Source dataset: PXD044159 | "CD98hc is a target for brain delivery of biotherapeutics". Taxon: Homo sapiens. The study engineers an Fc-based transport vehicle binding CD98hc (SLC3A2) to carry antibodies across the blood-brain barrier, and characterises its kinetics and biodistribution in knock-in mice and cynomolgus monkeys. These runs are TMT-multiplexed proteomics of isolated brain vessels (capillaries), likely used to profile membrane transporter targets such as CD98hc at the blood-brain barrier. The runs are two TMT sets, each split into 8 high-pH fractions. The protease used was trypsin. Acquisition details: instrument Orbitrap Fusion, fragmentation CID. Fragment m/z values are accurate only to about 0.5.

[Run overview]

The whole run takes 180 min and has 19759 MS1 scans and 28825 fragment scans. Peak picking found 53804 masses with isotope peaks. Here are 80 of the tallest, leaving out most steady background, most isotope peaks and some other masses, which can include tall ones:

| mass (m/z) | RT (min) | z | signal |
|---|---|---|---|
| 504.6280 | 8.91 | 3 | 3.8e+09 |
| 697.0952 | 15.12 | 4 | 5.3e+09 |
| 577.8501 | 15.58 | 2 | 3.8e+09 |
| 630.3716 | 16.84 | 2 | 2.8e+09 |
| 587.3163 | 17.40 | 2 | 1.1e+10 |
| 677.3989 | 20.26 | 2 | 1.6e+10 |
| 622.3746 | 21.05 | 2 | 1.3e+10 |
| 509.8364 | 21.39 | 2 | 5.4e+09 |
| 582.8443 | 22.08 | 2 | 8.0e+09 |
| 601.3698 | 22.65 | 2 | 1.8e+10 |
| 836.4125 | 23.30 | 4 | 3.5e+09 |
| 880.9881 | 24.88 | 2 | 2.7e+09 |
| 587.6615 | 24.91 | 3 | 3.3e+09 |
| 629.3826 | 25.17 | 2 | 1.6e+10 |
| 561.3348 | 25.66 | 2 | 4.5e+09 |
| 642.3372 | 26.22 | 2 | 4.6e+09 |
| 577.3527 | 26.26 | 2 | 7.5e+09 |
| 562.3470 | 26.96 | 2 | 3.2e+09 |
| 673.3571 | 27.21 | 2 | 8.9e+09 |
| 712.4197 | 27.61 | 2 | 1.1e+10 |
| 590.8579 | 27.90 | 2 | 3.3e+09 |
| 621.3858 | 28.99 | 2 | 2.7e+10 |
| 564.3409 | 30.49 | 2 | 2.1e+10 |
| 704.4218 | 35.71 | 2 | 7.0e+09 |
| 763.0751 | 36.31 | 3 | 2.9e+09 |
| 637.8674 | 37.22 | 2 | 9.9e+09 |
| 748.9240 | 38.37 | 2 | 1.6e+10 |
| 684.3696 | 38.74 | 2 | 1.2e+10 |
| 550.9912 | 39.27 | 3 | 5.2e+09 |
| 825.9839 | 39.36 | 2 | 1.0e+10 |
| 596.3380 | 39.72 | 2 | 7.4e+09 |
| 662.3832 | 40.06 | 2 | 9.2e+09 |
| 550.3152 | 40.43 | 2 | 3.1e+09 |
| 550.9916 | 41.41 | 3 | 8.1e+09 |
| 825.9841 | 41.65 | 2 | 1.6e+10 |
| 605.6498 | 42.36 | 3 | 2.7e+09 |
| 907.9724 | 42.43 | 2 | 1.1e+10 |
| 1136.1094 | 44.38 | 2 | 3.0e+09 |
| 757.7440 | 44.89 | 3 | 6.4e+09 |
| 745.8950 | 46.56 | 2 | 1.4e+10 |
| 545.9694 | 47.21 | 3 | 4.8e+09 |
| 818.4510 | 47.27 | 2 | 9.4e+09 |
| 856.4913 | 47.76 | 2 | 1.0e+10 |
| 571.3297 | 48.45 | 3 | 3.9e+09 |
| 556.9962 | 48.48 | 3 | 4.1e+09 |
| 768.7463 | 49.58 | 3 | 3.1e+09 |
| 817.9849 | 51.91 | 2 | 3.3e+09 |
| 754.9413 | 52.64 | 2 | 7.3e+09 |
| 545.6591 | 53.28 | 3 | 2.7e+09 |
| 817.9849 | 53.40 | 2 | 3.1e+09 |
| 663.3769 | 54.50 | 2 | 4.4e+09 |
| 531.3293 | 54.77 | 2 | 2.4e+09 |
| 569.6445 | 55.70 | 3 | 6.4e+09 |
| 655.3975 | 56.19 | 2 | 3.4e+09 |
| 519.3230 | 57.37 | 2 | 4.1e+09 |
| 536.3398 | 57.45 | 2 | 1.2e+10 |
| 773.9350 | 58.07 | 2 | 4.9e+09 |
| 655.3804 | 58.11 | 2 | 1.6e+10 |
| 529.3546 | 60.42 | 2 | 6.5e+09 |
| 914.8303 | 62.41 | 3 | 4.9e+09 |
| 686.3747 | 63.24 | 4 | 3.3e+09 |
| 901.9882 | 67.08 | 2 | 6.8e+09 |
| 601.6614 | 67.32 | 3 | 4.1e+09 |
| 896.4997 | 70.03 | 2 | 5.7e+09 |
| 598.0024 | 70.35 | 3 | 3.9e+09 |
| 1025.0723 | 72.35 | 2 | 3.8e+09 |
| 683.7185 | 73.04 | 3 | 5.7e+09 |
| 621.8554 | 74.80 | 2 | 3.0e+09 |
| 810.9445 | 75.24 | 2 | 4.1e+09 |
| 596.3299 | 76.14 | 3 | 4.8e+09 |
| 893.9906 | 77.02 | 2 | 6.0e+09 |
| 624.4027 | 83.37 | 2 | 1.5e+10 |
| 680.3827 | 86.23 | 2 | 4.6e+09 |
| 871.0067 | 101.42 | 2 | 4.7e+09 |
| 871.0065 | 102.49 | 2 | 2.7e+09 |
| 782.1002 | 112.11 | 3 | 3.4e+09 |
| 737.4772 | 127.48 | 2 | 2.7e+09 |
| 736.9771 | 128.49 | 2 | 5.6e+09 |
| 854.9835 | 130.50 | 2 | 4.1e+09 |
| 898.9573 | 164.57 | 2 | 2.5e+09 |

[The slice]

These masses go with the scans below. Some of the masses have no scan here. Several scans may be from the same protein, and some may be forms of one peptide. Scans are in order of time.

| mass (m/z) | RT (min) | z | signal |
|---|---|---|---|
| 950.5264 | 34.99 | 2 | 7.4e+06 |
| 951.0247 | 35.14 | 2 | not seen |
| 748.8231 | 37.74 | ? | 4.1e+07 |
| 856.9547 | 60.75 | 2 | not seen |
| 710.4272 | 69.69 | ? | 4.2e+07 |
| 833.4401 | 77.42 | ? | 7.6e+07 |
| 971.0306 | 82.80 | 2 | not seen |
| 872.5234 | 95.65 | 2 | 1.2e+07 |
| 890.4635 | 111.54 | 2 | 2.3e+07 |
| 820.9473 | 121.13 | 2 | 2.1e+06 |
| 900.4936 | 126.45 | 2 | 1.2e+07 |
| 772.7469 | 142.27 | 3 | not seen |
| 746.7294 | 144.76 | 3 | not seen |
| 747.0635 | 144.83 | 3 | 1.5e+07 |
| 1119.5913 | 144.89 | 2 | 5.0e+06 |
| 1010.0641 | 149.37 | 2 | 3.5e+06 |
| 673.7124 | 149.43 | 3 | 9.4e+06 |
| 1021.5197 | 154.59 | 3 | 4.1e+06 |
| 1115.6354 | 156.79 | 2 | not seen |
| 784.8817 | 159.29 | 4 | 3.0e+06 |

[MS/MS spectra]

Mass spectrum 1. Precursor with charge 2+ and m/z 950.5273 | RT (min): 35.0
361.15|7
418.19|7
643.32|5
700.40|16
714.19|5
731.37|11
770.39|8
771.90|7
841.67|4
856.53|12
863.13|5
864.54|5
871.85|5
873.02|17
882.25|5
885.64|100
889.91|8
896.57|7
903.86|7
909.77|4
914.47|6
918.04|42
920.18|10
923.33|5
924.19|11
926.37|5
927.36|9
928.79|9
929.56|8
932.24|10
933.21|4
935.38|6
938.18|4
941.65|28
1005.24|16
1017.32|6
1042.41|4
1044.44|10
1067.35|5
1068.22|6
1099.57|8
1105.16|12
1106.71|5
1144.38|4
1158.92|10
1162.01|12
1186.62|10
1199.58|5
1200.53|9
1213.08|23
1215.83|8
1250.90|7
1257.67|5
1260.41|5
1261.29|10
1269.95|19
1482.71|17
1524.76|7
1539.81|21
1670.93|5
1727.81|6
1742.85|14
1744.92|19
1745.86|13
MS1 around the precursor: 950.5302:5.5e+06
Proposed sequence: [+229.1629]-MGPGAASGGERPNLK[+229.1629], secure, 99%
Fragment matches: 361.15: b1, 418.19: b2, 643.32: b5, 700.40: y4, 714.19: b6, 770.39: y14++, 856.53: y5, 941.65: prec-H2O++, 1044.44: b10, 1099.57: y8, 1186.62: y9, 1200.53: b11, 1257.67: y10, 1482.71: y13, 1524.76: b14, 1539.81: y14

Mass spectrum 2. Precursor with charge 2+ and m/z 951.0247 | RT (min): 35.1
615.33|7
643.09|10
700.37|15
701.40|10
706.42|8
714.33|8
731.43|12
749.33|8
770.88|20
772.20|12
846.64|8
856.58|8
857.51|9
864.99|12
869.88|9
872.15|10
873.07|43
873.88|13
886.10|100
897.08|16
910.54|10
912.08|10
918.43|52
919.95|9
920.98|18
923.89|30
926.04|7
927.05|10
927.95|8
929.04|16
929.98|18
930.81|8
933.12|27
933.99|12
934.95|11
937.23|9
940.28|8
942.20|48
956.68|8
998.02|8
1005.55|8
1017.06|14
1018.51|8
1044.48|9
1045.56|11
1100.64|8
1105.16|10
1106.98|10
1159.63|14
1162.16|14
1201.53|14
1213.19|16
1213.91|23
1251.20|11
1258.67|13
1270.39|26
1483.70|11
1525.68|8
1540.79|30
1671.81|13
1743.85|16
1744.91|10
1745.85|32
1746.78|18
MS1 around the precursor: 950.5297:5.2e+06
Proposed sequence: [+229.1629]-MGPGAASGGER[+0.9840]PNLK[+229.1629], uncertain, 40%; alternatively [+229.1629]-MGPGAASGGERPN[+0.9840]LK[+229.1629], outside chance, 20%; alternatively other, uncertain, 40%
Fragment matches, assuming the first: 615.33: a5, 643.09: b5, 700.37: y4, 714.33: b6, 770.88: y14++, 857.51: y5, 942.20: prec-H2O++, 1044.48: b10, 1100.64: y8, 1201.53: b11, 1258.67: y10, 1483.70: y13, 1525.68: b14, 1540.79: y14

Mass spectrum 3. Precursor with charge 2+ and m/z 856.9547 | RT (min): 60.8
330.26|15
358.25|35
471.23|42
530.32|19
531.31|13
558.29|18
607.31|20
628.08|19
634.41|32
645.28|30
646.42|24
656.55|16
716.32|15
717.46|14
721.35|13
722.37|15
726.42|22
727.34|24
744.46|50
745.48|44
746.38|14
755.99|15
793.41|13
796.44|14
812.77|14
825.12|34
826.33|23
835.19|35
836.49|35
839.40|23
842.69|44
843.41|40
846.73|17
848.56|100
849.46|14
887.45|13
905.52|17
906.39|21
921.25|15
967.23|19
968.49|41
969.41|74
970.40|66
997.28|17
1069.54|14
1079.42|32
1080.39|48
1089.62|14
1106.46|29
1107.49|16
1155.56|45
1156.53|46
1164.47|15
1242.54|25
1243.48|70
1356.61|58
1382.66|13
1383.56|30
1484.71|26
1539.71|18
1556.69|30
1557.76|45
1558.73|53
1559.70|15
Proposed sequence: [+229.1629]-QLYSANTVGNFNR, probable, 90%
Fragment matches: 330.26: a1, 358.25: b1, 471.23: b2, 607.31: y5, 634.41: b3, 721.35: b4, 906.39: b6, 921.25: y8, 1079.42: y10, 1089.62: b8-NH3, 1106.46: b8, 1107.49: b8 isotope, 1242.54: y11

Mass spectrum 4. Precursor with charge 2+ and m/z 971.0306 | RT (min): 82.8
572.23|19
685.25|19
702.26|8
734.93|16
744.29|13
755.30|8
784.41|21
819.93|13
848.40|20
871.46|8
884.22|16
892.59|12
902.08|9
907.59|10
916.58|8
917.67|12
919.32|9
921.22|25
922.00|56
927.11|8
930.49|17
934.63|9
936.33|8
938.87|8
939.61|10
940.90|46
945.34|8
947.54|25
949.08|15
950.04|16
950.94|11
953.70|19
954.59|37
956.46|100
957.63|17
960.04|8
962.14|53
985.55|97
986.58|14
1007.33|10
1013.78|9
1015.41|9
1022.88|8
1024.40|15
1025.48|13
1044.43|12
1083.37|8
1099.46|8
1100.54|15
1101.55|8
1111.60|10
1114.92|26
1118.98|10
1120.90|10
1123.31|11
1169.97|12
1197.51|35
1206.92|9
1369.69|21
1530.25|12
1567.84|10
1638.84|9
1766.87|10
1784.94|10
Proposed sequence: [+229.1629]-MAGVRPDNVAEVVAGAR, secure, 99%
Fragment matches: 572.23: y6, 734.93: b12++, 744.29: b5, 784.41: b13++, 819.93: b14++, 848.40: b15++, 871.46: y9, 956.46: b7, 957.63: b7 isotope, 962.14: prec-H2O++, 985.55: y10, 986.58: y10 isotope, 1083.37: y11-NH3, 1100.54: y11, 1101.55: y11 isotope, 1197.51: y12, 1369.69: b11, 1567.84: b13, 1638.84: b14, 1766.87: b16

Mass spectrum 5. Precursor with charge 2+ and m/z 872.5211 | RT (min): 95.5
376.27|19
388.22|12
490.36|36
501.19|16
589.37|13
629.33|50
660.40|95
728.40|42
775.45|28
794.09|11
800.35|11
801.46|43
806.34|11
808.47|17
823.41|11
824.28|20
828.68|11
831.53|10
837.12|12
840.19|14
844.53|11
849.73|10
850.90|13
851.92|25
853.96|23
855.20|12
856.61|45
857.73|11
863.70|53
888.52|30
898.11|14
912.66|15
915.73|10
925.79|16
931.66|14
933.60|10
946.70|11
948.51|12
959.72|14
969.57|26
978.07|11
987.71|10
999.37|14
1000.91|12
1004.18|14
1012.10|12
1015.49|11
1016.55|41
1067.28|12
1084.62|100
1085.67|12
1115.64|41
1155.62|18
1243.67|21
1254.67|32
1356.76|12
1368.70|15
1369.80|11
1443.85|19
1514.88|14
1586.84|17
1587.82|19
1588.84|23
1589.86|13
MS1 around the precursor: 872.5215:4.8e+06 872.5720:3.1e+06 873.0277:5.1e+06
Proposed sequence: [+229.1629]-ASLQVQLDAVNK[+229.1629], secure, 99%
Fragment matches: 376.27: y1, 388.22: b2, 490.36: y2, 501.19: b3, 589.37: y3, 629.33: b4, 660.40: y4, 728.40: b5, 775.45: y5, 856.61: b6, 857.73: b6 isotope, 863.70: prec-H2O++, 888.52: y6, 969.57: b7, 1016.55: y7, 1084.62: b8, 1085.67: b8 isotope, 1115.64: y8, 1155.62: b9, 1243.67: y9, 1254.67: b10, 1356.76: y10, 1368.70: b11, 1369.80: b11 isotope, 1443.85: y11

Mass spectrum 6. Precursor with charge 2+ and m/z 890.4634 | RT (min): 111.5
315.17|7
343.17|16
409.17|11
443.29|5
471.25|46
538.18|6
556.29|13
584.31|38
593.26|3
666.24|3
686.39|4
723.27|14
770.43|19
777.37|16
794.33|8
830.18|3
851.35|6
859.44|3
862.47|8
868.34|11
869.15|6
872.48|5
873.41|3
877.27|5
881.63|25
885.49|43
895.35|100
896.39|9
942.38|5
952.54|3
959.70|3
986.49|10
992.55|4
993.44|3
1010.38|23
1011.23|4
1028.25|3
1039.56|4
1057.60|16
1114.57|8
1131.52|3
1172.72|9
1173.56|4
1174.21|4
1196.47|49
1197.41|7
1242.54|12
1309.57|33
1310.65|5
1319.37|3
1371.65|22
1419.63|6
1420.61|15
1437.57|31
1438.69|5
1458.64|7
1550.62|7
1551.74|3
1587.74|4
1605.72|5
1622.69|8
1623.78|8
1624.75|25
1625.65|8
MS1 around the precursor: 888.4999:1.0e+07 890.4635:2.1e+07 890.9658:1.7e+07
Proposed sequence: [+229.1629]-LQIWDTAGQESFR, secure, 99%
Fragment matches: 315.17: a1, 343.17: b1, 409.17: y3, 443.29: a2, 471.25: b2, 538.18: y4, 556.29: a3, 584.31: b3, 666.24: y5, 723.27: y6, 770.43: b4, 777.37: y7-NH3, 794.33: y7, 868.34: b5-NH3, 869.15: b5-NH3 isotope, 877.27: y8-H2O, 881.63: prec-H2O++, 885.49: b5, 895.35: y8, 896.39: y8 isotope, 986.49: b6, 1010.38: y9, 1011.23: y9 isotope, 1039.56: b7-H2O, 1057.60: b7, 1114.57: b8, 1196.47: y10, 1197.41: y10 isotope, 1242.54: b9, 1309.57: y11, 1310.65: y11 isotope, 1371.65: b10, 1419.63: y12-H2O, 1420.61: y12-NH3, 1437.57: y12, 1438.69: y12 isotope, 1458.64: b11, 1587.74: b12-H2O, 1605.72: b12

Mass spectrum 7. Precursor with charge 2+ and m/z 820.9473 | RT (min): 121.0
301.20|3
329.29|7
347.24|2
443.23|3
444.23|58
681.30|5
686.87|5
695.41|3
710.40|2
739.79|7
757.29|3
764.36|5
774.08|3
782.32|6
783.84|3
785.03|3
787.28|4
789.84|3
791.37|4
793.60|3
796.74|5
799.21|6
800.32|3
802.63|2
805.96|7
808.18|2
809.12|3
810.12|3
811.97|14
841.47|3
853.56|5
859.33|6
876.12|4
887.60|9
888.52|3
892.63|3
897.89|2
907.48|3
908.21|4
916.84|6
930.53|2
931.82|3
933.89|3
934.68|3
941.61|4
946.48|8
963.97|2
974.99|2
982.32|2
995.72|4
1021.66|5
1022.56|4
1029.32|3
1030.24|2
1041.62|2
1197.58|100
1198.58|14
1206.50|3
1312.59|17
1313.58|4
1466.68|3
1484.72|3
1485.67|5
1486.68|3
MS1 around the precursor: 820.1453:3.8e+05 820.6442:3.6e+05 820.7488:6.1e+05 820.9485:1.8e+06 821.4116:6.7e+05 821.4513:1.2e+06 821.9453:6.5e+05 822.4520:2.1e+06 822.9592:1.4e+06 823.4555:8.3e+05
Proposed sequence: [+229.1629]-VNSQ[+0.9840]SLSPYLFR, uncertain, 55%; alternatively [+229.1629]-VN[+0.9840]SQSLSPYLFR, uncertain, 40%
Fragment matches, assuming the first: 301.20: a1, 329.29: b1, 443.23: b2, 695.41: y5, 764.36: y6-H2O, 782.32: y6, 811.97: prec-H2O++, 841.47: b6-H2O, 859.33: b6, 946.48: b7, 1198.58: y10, 1206.50: b9, 1312.59: y11, 1313.58: y11 isotope, 1466.68: b11

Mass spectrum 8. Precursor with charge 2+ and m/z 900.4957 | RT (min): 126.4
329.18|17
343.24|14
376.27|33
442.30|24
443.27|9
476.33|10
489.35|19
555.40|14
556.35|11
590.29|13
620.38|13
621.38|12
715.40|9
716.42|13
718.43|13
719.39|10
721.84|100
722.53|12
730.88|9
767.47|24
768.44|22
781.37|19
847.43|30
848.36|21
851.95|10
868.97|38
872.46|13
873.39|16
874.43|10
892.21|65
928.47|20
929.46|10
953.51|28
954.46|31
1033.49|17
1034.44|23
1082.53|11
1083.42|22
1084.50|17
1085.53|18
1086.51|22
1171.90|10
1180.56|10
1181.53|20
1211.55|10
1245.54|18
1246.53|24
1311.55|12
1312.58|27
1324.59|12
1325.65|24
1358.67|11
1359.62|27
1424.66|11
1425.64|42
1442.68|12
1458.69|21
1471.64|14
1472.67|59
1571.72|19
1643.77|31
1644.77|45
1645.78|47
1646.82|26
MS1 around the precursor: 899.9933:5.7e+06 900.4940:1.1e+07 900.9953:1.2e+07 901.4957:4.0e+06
Proposed sequence: [+229.1629]-VFNQEGEFMLK[+229.1629], secure, 99%
Fragment matches: 329.18: b1, 376.27: y1, 476.33: b2, 489.35: y2, 590.29: b3, 620.38: y3, 718.43: b4, 767.47: y4, 847.43: b5, 848.36: b5 isotope, 953.51: y6, 1033.49: b7, 1082.53: y7, 1180.56: b8, 1311.55: b9, 1324.59: y9, 1424.66: b10, 1471.64: y10

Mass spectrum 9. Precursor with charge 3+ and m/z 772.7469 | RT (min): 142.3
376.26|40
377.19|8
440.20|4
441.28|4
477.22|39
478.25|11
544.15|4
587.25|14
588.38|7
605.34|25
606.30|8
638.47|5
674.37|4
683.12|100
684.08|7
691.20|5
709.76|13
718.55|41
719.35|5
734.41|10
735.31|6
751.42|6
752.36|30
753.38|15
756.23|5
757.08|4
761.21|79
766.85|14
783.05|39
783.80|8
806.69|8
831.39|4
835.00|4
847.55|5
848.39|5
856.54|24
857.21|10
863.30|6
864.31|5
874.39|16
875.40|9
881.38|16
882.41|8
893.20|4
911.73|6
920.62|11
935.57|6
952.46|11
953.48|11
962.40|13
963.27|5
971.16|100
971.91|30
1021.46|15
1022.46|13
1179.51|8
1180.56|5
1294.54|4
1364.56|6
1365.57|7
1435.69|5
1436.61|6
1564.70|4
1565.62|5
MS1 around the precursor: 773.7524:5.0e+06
Proposed sequence: [+229.1629]-PLYGDVFGTNAAEFQTK[+229.1629], probable, 90%
Fragment matches: 376.26: y1, 377.19: y1 isotope, 440.20: b2, 477.22: y2, 478.25: y2 isotope, 587.25: y3-H2O, 588.38: y3-H2O isotope, 605.34: y3, 606.30: y3 isotope, 683.12: b11++, 709.76: b12-H2O++ or b12-NH3++, 718.55: b12++, 734.41: y4-H2O, 752.36: y4, 753.38: y4 isotope, 766.85: prec-H2O+++, 783.05: b13++, 856.54: b14++, 857.21: y14++, 874.39: b6, 875.40: b6 isotope, 881.38: y5, 882.41: y5 isotope, 920.62: b15++, 952.46: y6, 962.40: b16-H2O++ or b16-NH3++, 971.16: b16++, 1021.46: b7, 1179.51: b9, 1180.56: b9 isotope, 1364.56: b11, 1435.69: b12, 1564.70: b13

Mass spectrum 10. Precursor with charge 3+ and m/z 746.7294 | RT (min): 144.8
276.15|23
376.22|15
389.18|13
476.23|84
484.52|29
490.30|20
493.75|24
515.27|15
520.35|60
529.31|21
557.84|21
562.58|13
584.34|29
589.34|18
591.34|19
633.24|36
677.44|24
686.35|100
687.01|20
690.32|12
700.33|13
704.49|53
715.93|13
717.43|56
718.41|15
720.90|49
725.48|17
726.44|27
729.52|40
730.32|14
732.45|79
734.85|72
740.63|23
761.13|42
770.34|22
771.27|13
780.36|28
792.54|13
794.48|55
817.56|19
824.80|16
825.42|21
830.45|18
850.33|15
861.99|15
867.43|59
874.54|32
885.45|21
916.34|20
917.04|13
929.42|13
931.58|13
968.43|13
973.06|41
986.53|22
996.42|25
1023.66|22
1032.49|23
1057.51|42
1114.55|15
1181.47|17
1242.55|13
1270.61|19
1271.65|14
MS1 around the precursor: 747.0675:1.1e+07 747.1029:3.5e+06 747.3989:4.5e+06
Relative to scan 6, the neutral mass is about 458.25 Da heavier. Shared peaks include that scan's b3, b4, b5, b6, b7, b8 and b9. Moved by the same mass: that scan's y3 to 867.43 (y7 here), y4 to 996.42 (y8 here), y6 to 1181.47 (y10 here).
Proposed sequence: [+229.1629]-LQIWDTAGQESFR[+0.9840]SITR, probable, 90%
Fragment matches: 276.15: y2, 389.18: y3, 476.23: y4, 557.84: b8++, 562.58: y9++, 584.34: b3, 591.34: y10++, 633.24: y5, 677.44: y12++ or b10-H2O++, 686.35: b10++, 720.90: b11-H2O++, 734.85: y13++, 740.63: prec-H2O+++, 770.34: b4, 771.27: b4 isotope, 780.36: y6, 794.48: b12-H2O++, 867.43: y7, 885.45: b5, 968.43: b6-H2O, 973.06: b15-H2O++, 986.53: b6, 996.42: y8, 1023.66: b16-H2O++, 1032.49: b16++, 1057.51: b7, 1114.55: b8, 1181.47: y10, 1242.55: b9

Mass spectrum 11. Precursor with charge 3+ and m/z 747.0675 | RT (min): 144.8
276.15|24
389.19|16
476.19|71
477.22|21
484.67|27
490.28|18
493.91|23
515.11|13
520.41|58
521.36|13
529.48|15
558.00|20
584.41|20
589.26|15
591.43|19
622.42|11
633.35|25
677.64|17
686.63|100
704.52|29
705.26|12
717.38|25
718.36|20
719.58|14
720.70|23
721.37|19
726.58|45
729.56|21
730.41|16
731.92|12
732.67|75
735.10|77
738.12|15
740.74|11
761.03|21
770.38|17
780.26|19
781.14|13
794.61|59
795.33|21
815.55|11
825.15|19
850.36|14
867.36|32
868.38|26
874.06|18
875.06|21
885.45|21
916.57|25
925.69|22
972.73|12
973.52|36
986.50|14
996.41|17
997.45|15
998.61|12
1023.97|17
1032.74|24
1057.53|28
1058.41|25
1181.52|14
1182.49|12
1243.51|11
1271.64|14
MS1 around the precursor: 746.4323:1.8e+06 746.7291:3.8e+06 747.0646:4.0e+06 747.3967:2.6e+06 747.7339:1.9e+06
Proposed sequence: [+229.1629]-LQIWDTAGQ[+0.9840]ESFRSITR as its M+1 isotope, probable, 90%
Fragment matches: 276.15: y2, 389.19: y3, 476.19: y4, 477.22: y4 isotope, 558.00: b8++, 584.41: b3, 591.43: y10++, 622.42: b9++, 686.63: b10++, 735.10: y13++, 740.74: prec-H2O+++, 770.38: b4, 867.36: b5-H2O, 885.45: b5, 916.57: b14-H2O++, 925.69: b14++, 986.50: b6, 1032.74: b16++, 1057.53: b7, 1181.52: y10, 1182.49: y10 isotope, 1243.51: b9

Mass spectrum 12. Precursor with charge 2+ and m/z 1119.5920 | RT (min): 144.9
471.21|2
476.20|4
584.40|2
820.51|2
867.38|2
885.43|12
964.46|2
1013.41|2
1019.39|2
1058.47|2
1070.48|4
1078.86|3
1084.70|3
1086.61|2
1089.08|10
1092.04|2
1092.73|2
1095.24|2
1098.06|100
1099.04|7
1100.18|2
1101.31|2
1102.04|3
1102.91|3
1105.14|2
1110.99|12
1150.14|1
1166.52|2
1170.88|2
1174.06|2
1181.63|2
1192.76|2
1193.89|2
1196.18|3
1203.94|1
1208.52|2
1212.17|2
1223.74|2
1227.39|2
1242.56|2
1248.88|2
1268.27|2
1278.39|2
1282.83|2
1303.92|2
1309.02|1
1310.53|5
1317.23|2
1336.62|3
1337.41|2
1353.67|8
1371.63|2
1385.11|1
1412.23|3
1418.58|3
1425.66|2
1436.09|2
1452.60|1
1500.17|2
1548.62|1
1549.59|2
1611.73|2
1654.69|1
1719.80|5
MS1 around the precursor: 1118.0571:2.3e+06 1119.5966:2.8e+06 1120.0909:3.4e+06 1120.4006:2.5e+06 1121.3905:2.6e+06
Proposed sequence: [+229.1629]-LQIWDTAGQESFR[+0.9840]SITR, outside chance, 15%; alternatively [+229.1629]-LQIWDTAGQ[+0.9840]ESFRSITR, outside chance, 10%; alternatively other, favoured, 75%
Fragment matches, assuming the first: 476.20: y4, 584.40: b3, 885.43: b5, 1336.62: y12-NH3, 1353.67: y12 or b10-H2O

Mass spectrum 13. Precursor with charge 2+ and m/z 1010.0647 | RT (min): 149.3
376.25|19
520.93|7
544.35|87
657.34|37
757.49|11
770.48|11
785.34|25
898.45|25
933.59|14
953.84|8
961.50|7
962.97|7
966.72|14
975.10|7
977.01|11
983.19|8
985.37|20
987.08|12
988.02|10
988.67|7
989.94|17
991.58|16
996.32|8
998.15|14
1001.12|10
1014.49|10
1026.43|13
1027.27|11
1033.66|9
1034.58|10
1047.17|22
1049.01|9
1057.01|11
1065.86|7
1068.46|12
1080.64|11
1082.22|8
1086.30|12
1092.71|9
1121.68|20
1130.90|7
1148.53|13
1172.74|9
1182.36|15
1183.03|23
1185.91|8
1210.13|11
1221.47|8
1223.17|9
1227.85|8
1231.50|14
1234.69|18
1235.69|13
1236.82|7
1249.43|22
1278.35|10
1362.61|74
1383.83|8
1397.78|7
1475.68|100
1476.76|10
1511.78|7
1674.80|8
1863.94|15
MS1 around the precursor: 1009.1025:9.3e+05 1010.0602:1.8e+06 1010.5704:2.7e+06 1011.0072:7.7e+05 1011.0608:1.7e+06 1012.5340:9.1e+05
Proposed sequence: [+229.1629]-DYGGYLSTYILPAK[+229.1629], secure, 99%
Fragment matches: 376.25: y1, 544.35: y3, 657.34: y4, 770.48: y5, 785.34: b5, 898.45: b6, 933.59: y6, 985.37: b7, 1001.12: prec-H2O++, 1034.58: y7, 1068.46: b8-H2O, 1121.68: y8, 1221.47: a9, 1231.50: b9-H2O, 1234.69: y9, 1235.69: y9 isotope, 1249.43: b9, 1362.61: b10, 1397.78: y10, 1475.68: b11, 1476.76: b11 isotope, 1511.78: y12, 1674.80: y13

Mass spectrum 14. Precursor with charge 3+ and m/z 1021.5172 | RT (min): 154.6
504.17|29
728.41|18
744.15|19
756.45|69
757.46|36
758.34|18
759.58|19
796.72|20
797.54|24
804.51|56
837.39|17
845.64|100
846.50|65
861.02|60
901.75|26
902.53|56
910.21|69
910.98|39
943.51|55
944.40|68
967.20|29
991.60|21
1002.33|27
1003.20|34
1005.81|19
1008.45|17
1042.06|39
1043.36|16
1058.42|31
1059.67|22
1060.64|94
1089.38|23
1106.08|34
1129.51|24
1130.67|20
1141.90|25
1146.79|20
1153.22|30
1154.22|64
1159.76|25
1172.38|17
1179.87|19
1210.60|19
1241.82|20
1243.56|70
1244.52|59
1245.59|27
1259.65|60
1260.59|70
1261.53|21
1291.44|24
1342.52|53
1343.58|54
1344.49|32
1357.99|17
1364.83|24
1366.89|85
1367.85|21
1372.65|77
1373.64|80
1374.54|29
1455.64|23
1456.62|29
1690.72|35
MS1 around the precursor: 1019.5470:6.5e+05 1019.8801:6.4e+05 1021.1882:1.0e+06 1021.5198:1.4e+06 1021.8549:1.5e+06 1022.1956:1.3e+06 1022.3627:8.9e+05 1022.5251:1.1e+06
Proposed sequence: [+229.1629]-TPQSIPYQ[+0.9840]DLPHLVNADGQYLFC[+57.0215]R, uncertain, 50%; alternatively [+229.1629]-TPQSIPYQDLPHLVN[+0.9840]ADGQYLFC[+57.0215]R, outside chance, 5%; alternatively other, uncertain, 45%
Fragment matches, assuming the first: 728.41: y12++ or a5, 756.45: b5, 757.46: b5 isotope, 758.34: y5, 796.72: y13++, 804.51: b12++, 845.64: y14++, 861.02: b13++, 901.75: b14-H2O++ or y15++, 943.51: y7, 1003.20: b16++, 1058.42: y8, 1060.64: b17++, 1089.38: b18++, 1129.51: y9, 1130.67: y9 isotope, 1153.22: b19++, 1154.22: y19++, 1210.60: y20++, 1243.56: y10, 1244.52: y10 isotope, 1260.59: b9, 1261.53: b9 isotope, 1291.44: b21++, 1342.52: y11, 1343.58: y11 isotope, 1364.83: b22++, 1366.89: y23++, 1373.64: b10, 1374.54: b10 isotope, 1455.64: y12

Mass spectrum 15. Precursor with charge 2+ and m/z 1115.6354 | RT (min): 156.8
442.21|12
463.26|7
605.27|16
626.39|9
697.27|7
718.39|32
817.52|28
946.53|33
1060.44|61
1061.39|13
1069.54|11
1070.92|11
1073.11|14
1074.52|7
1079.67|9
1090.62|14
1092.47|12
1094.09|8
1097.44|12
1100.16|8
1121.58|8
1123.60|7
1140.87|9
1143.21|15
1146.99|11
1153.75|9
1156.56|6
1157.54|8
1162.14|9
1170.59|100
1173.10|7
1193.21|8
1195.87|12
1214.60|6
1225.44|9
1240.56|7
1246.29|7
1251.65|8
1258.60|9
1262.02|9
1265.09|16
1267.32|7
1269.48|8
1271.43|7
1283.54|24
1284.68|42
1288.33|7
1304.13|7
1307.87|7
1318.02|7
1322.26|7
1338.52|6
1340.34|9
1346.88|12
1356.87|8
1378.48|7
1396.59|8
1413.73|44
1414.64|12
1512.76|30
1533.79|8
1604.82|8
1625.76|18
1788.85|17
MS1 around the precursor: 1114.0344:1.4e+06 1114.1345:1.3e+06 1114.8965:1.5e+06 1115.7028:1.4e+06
Proposed sequence: [+229.1629]-LVYLVENPGGYVAYSK[+229.1629], secure, 99%
Fragment matches: 442.21: b2, 463.26: y2, 605.27: b3, 626.39: y3, 697.27: y4, 718.39: b4, 817.52: b5, 946.53: b6, 1060.44: b7, 1061.39: b7 isotope, 1157.54: b8, 1170.59: y9, 1214.60: b9, 1284.68: y10, 1396.59: y11-NH3, 1413.73: y11, 1414.64: y11 isotope, 1512.76: y12, 1533.79: b12, 1604.82: b13, 1625.76: y13, 1788.85: y14

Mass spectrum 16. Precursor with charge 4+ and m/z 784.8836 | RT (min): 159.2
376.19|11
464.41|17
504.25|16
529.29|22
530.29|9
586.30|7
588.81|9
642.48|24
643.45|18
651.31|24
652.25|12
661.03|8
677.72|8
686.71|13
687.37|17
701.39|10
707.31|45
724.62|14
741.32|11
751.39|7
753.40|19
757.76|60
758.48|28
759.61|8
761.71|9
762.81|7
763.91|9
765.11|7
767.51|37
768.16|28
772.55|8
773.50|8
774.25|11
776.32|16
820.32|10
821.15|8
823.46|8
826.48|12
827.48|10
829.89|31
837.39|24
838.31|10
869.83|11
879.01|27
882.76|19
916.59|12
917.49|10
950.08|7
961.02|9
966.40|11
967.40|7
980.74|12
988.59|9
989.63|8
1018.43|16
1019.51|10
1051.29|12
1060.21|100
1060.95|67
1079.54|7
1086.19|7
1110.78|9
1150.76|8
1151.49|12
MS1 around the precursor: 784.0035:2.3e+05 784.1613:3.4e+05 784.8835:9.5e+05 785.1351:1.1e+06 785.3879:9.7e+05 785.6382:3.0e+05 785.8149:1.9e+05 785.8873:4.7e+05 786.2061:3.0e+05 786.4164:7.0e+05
Proposed sequence: [+229.1629]-SVILDC[+57.0215]TPTGTHDHYMLEWFLTDR, secure, 99%
Fragment matches: 504.25: y4, 529.29: b3, 530.29: b3 isotope, 642.48: b4, 651.31: y5, 652.25: y5 isotope, 707.31: y17+++, 767.51: b18+++, 837.39: y6, 838.31: y6 isotope, 950.08: b22+++, 961.02: y15++, 966.40: y7, 967.40: y7 isotope, 1018.43: b7, 1019.51: b7 isotope, 1060.21: y17++, 1079.54: y8, 1086.19: b17++, 1110.78: y18++, 1150.76: b18++

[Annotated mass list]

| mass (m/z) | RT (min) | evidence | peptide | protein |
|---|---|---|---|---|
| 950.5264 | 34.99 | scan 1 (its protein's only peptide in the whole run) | [+229.1629]-MGPGAASGGERPNLK[+229.1629] | RAB1B (or a close relative) (rests on one peptide) |
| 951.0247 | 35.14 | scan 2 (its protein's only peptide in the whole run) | [+229.1629]-MGPGAASGGER[+0.9840]PNLK[+229.1629] (only a guess) | RAB1B (or a close relative), if the peptide is right (rests on one peptide) |
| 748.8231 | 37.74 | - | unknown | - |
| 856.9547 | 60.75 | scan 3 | [+229.1629]-QLYSANTVGNFNR | DPP6 |
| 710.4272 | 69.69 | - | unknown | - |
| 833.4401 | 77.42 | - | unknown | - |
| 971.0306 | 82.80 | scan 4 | [+229.1629]-MAGVRPDNVAEVVAGAR | KBTBD11 |
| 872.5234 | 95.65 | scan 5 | [+229.1629]-ASLQVQLDAVNK[+229.1629] | TRIM2 |
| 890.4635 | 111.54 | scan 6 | [+229.1629]-LQIWDTAGQESFR | RAB2A (or a close relative) |
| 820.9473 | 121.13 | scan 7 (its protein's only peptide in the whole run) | [+229.1629]-VNSQ[+0.9840]SLSPYLFR (site uncertain) | SPP2 (rests on one peptide) |
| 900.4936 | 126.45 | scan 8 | [+229.1629]-VFNQEGEFMLK[+229.1629] | TRIM2 |
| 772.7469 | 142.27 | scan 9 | [+229.1629]-PLYGDVFGTNAAEFQTK[+229.1629] | - |
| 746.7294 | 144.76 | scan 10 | [+229.1629]-LQIWDTAGQESFR[+0.9840]SITR | RAB2A (or a close relative) |
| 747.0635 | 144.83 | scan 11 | [+229.1629]-LQIWDTAGQ[+0.9840]ESFRSITR as its M+1 isotope | RAB2A (or a close relative) |
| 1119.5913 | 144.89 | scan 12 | [+229.1629]-LQIWDTAGQESFR[+0.9840]SITR (only a guess) | RAB2A (or a close relative), if the peptide is right |
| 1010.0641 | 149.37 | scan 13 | [+229.1629]-DYGGYLSTYILPAK[+229.1629] | DPP6 |
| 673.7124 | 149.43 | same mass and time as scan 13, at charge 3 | [+229.1629]-DYGGYLSTYILPAK[+229.1629] | DPP6 |
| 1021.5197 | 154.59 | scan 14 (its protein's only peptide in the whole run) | [+229.1629]-TPQSIPYQ[+0.9840]DLPHLVNADGQYLFC[+57.0215]R (uncertain) | MGLL, if the peptide is right (rests on one peptide) |
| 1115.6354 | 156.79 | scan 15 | [+229.1629]-LVYLVENPGGYVAYSK[+229.1629] | TFRC |
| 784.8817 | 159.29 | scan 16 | [+229.1629]-SVILDC[+57.0215]TPTGTHDHYMLEWFLTDR | BCAM |

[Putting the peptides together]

- Scans 3 and 13: 2 peptides of A-type potassium channel modulatory protein DPP6 (DPP6, P42658). These scans cover residues 513-525 and 712-725 of its 865 residues.
- Scans 5 and 8: 2 peptides of Tripartite motif-containing protein 2 (TRIM2, Q9C040). These scans cover residues 163-174 and 648-658 of its 744 residues.
- Scans 6, 10 and 11: 2 peptides of Ras-related protein Rab-2A (RAB2A, P61019). These scans cover residues 57-73 of its 212 residues. Each could also come from a close relative. Scan 12 may belong here too.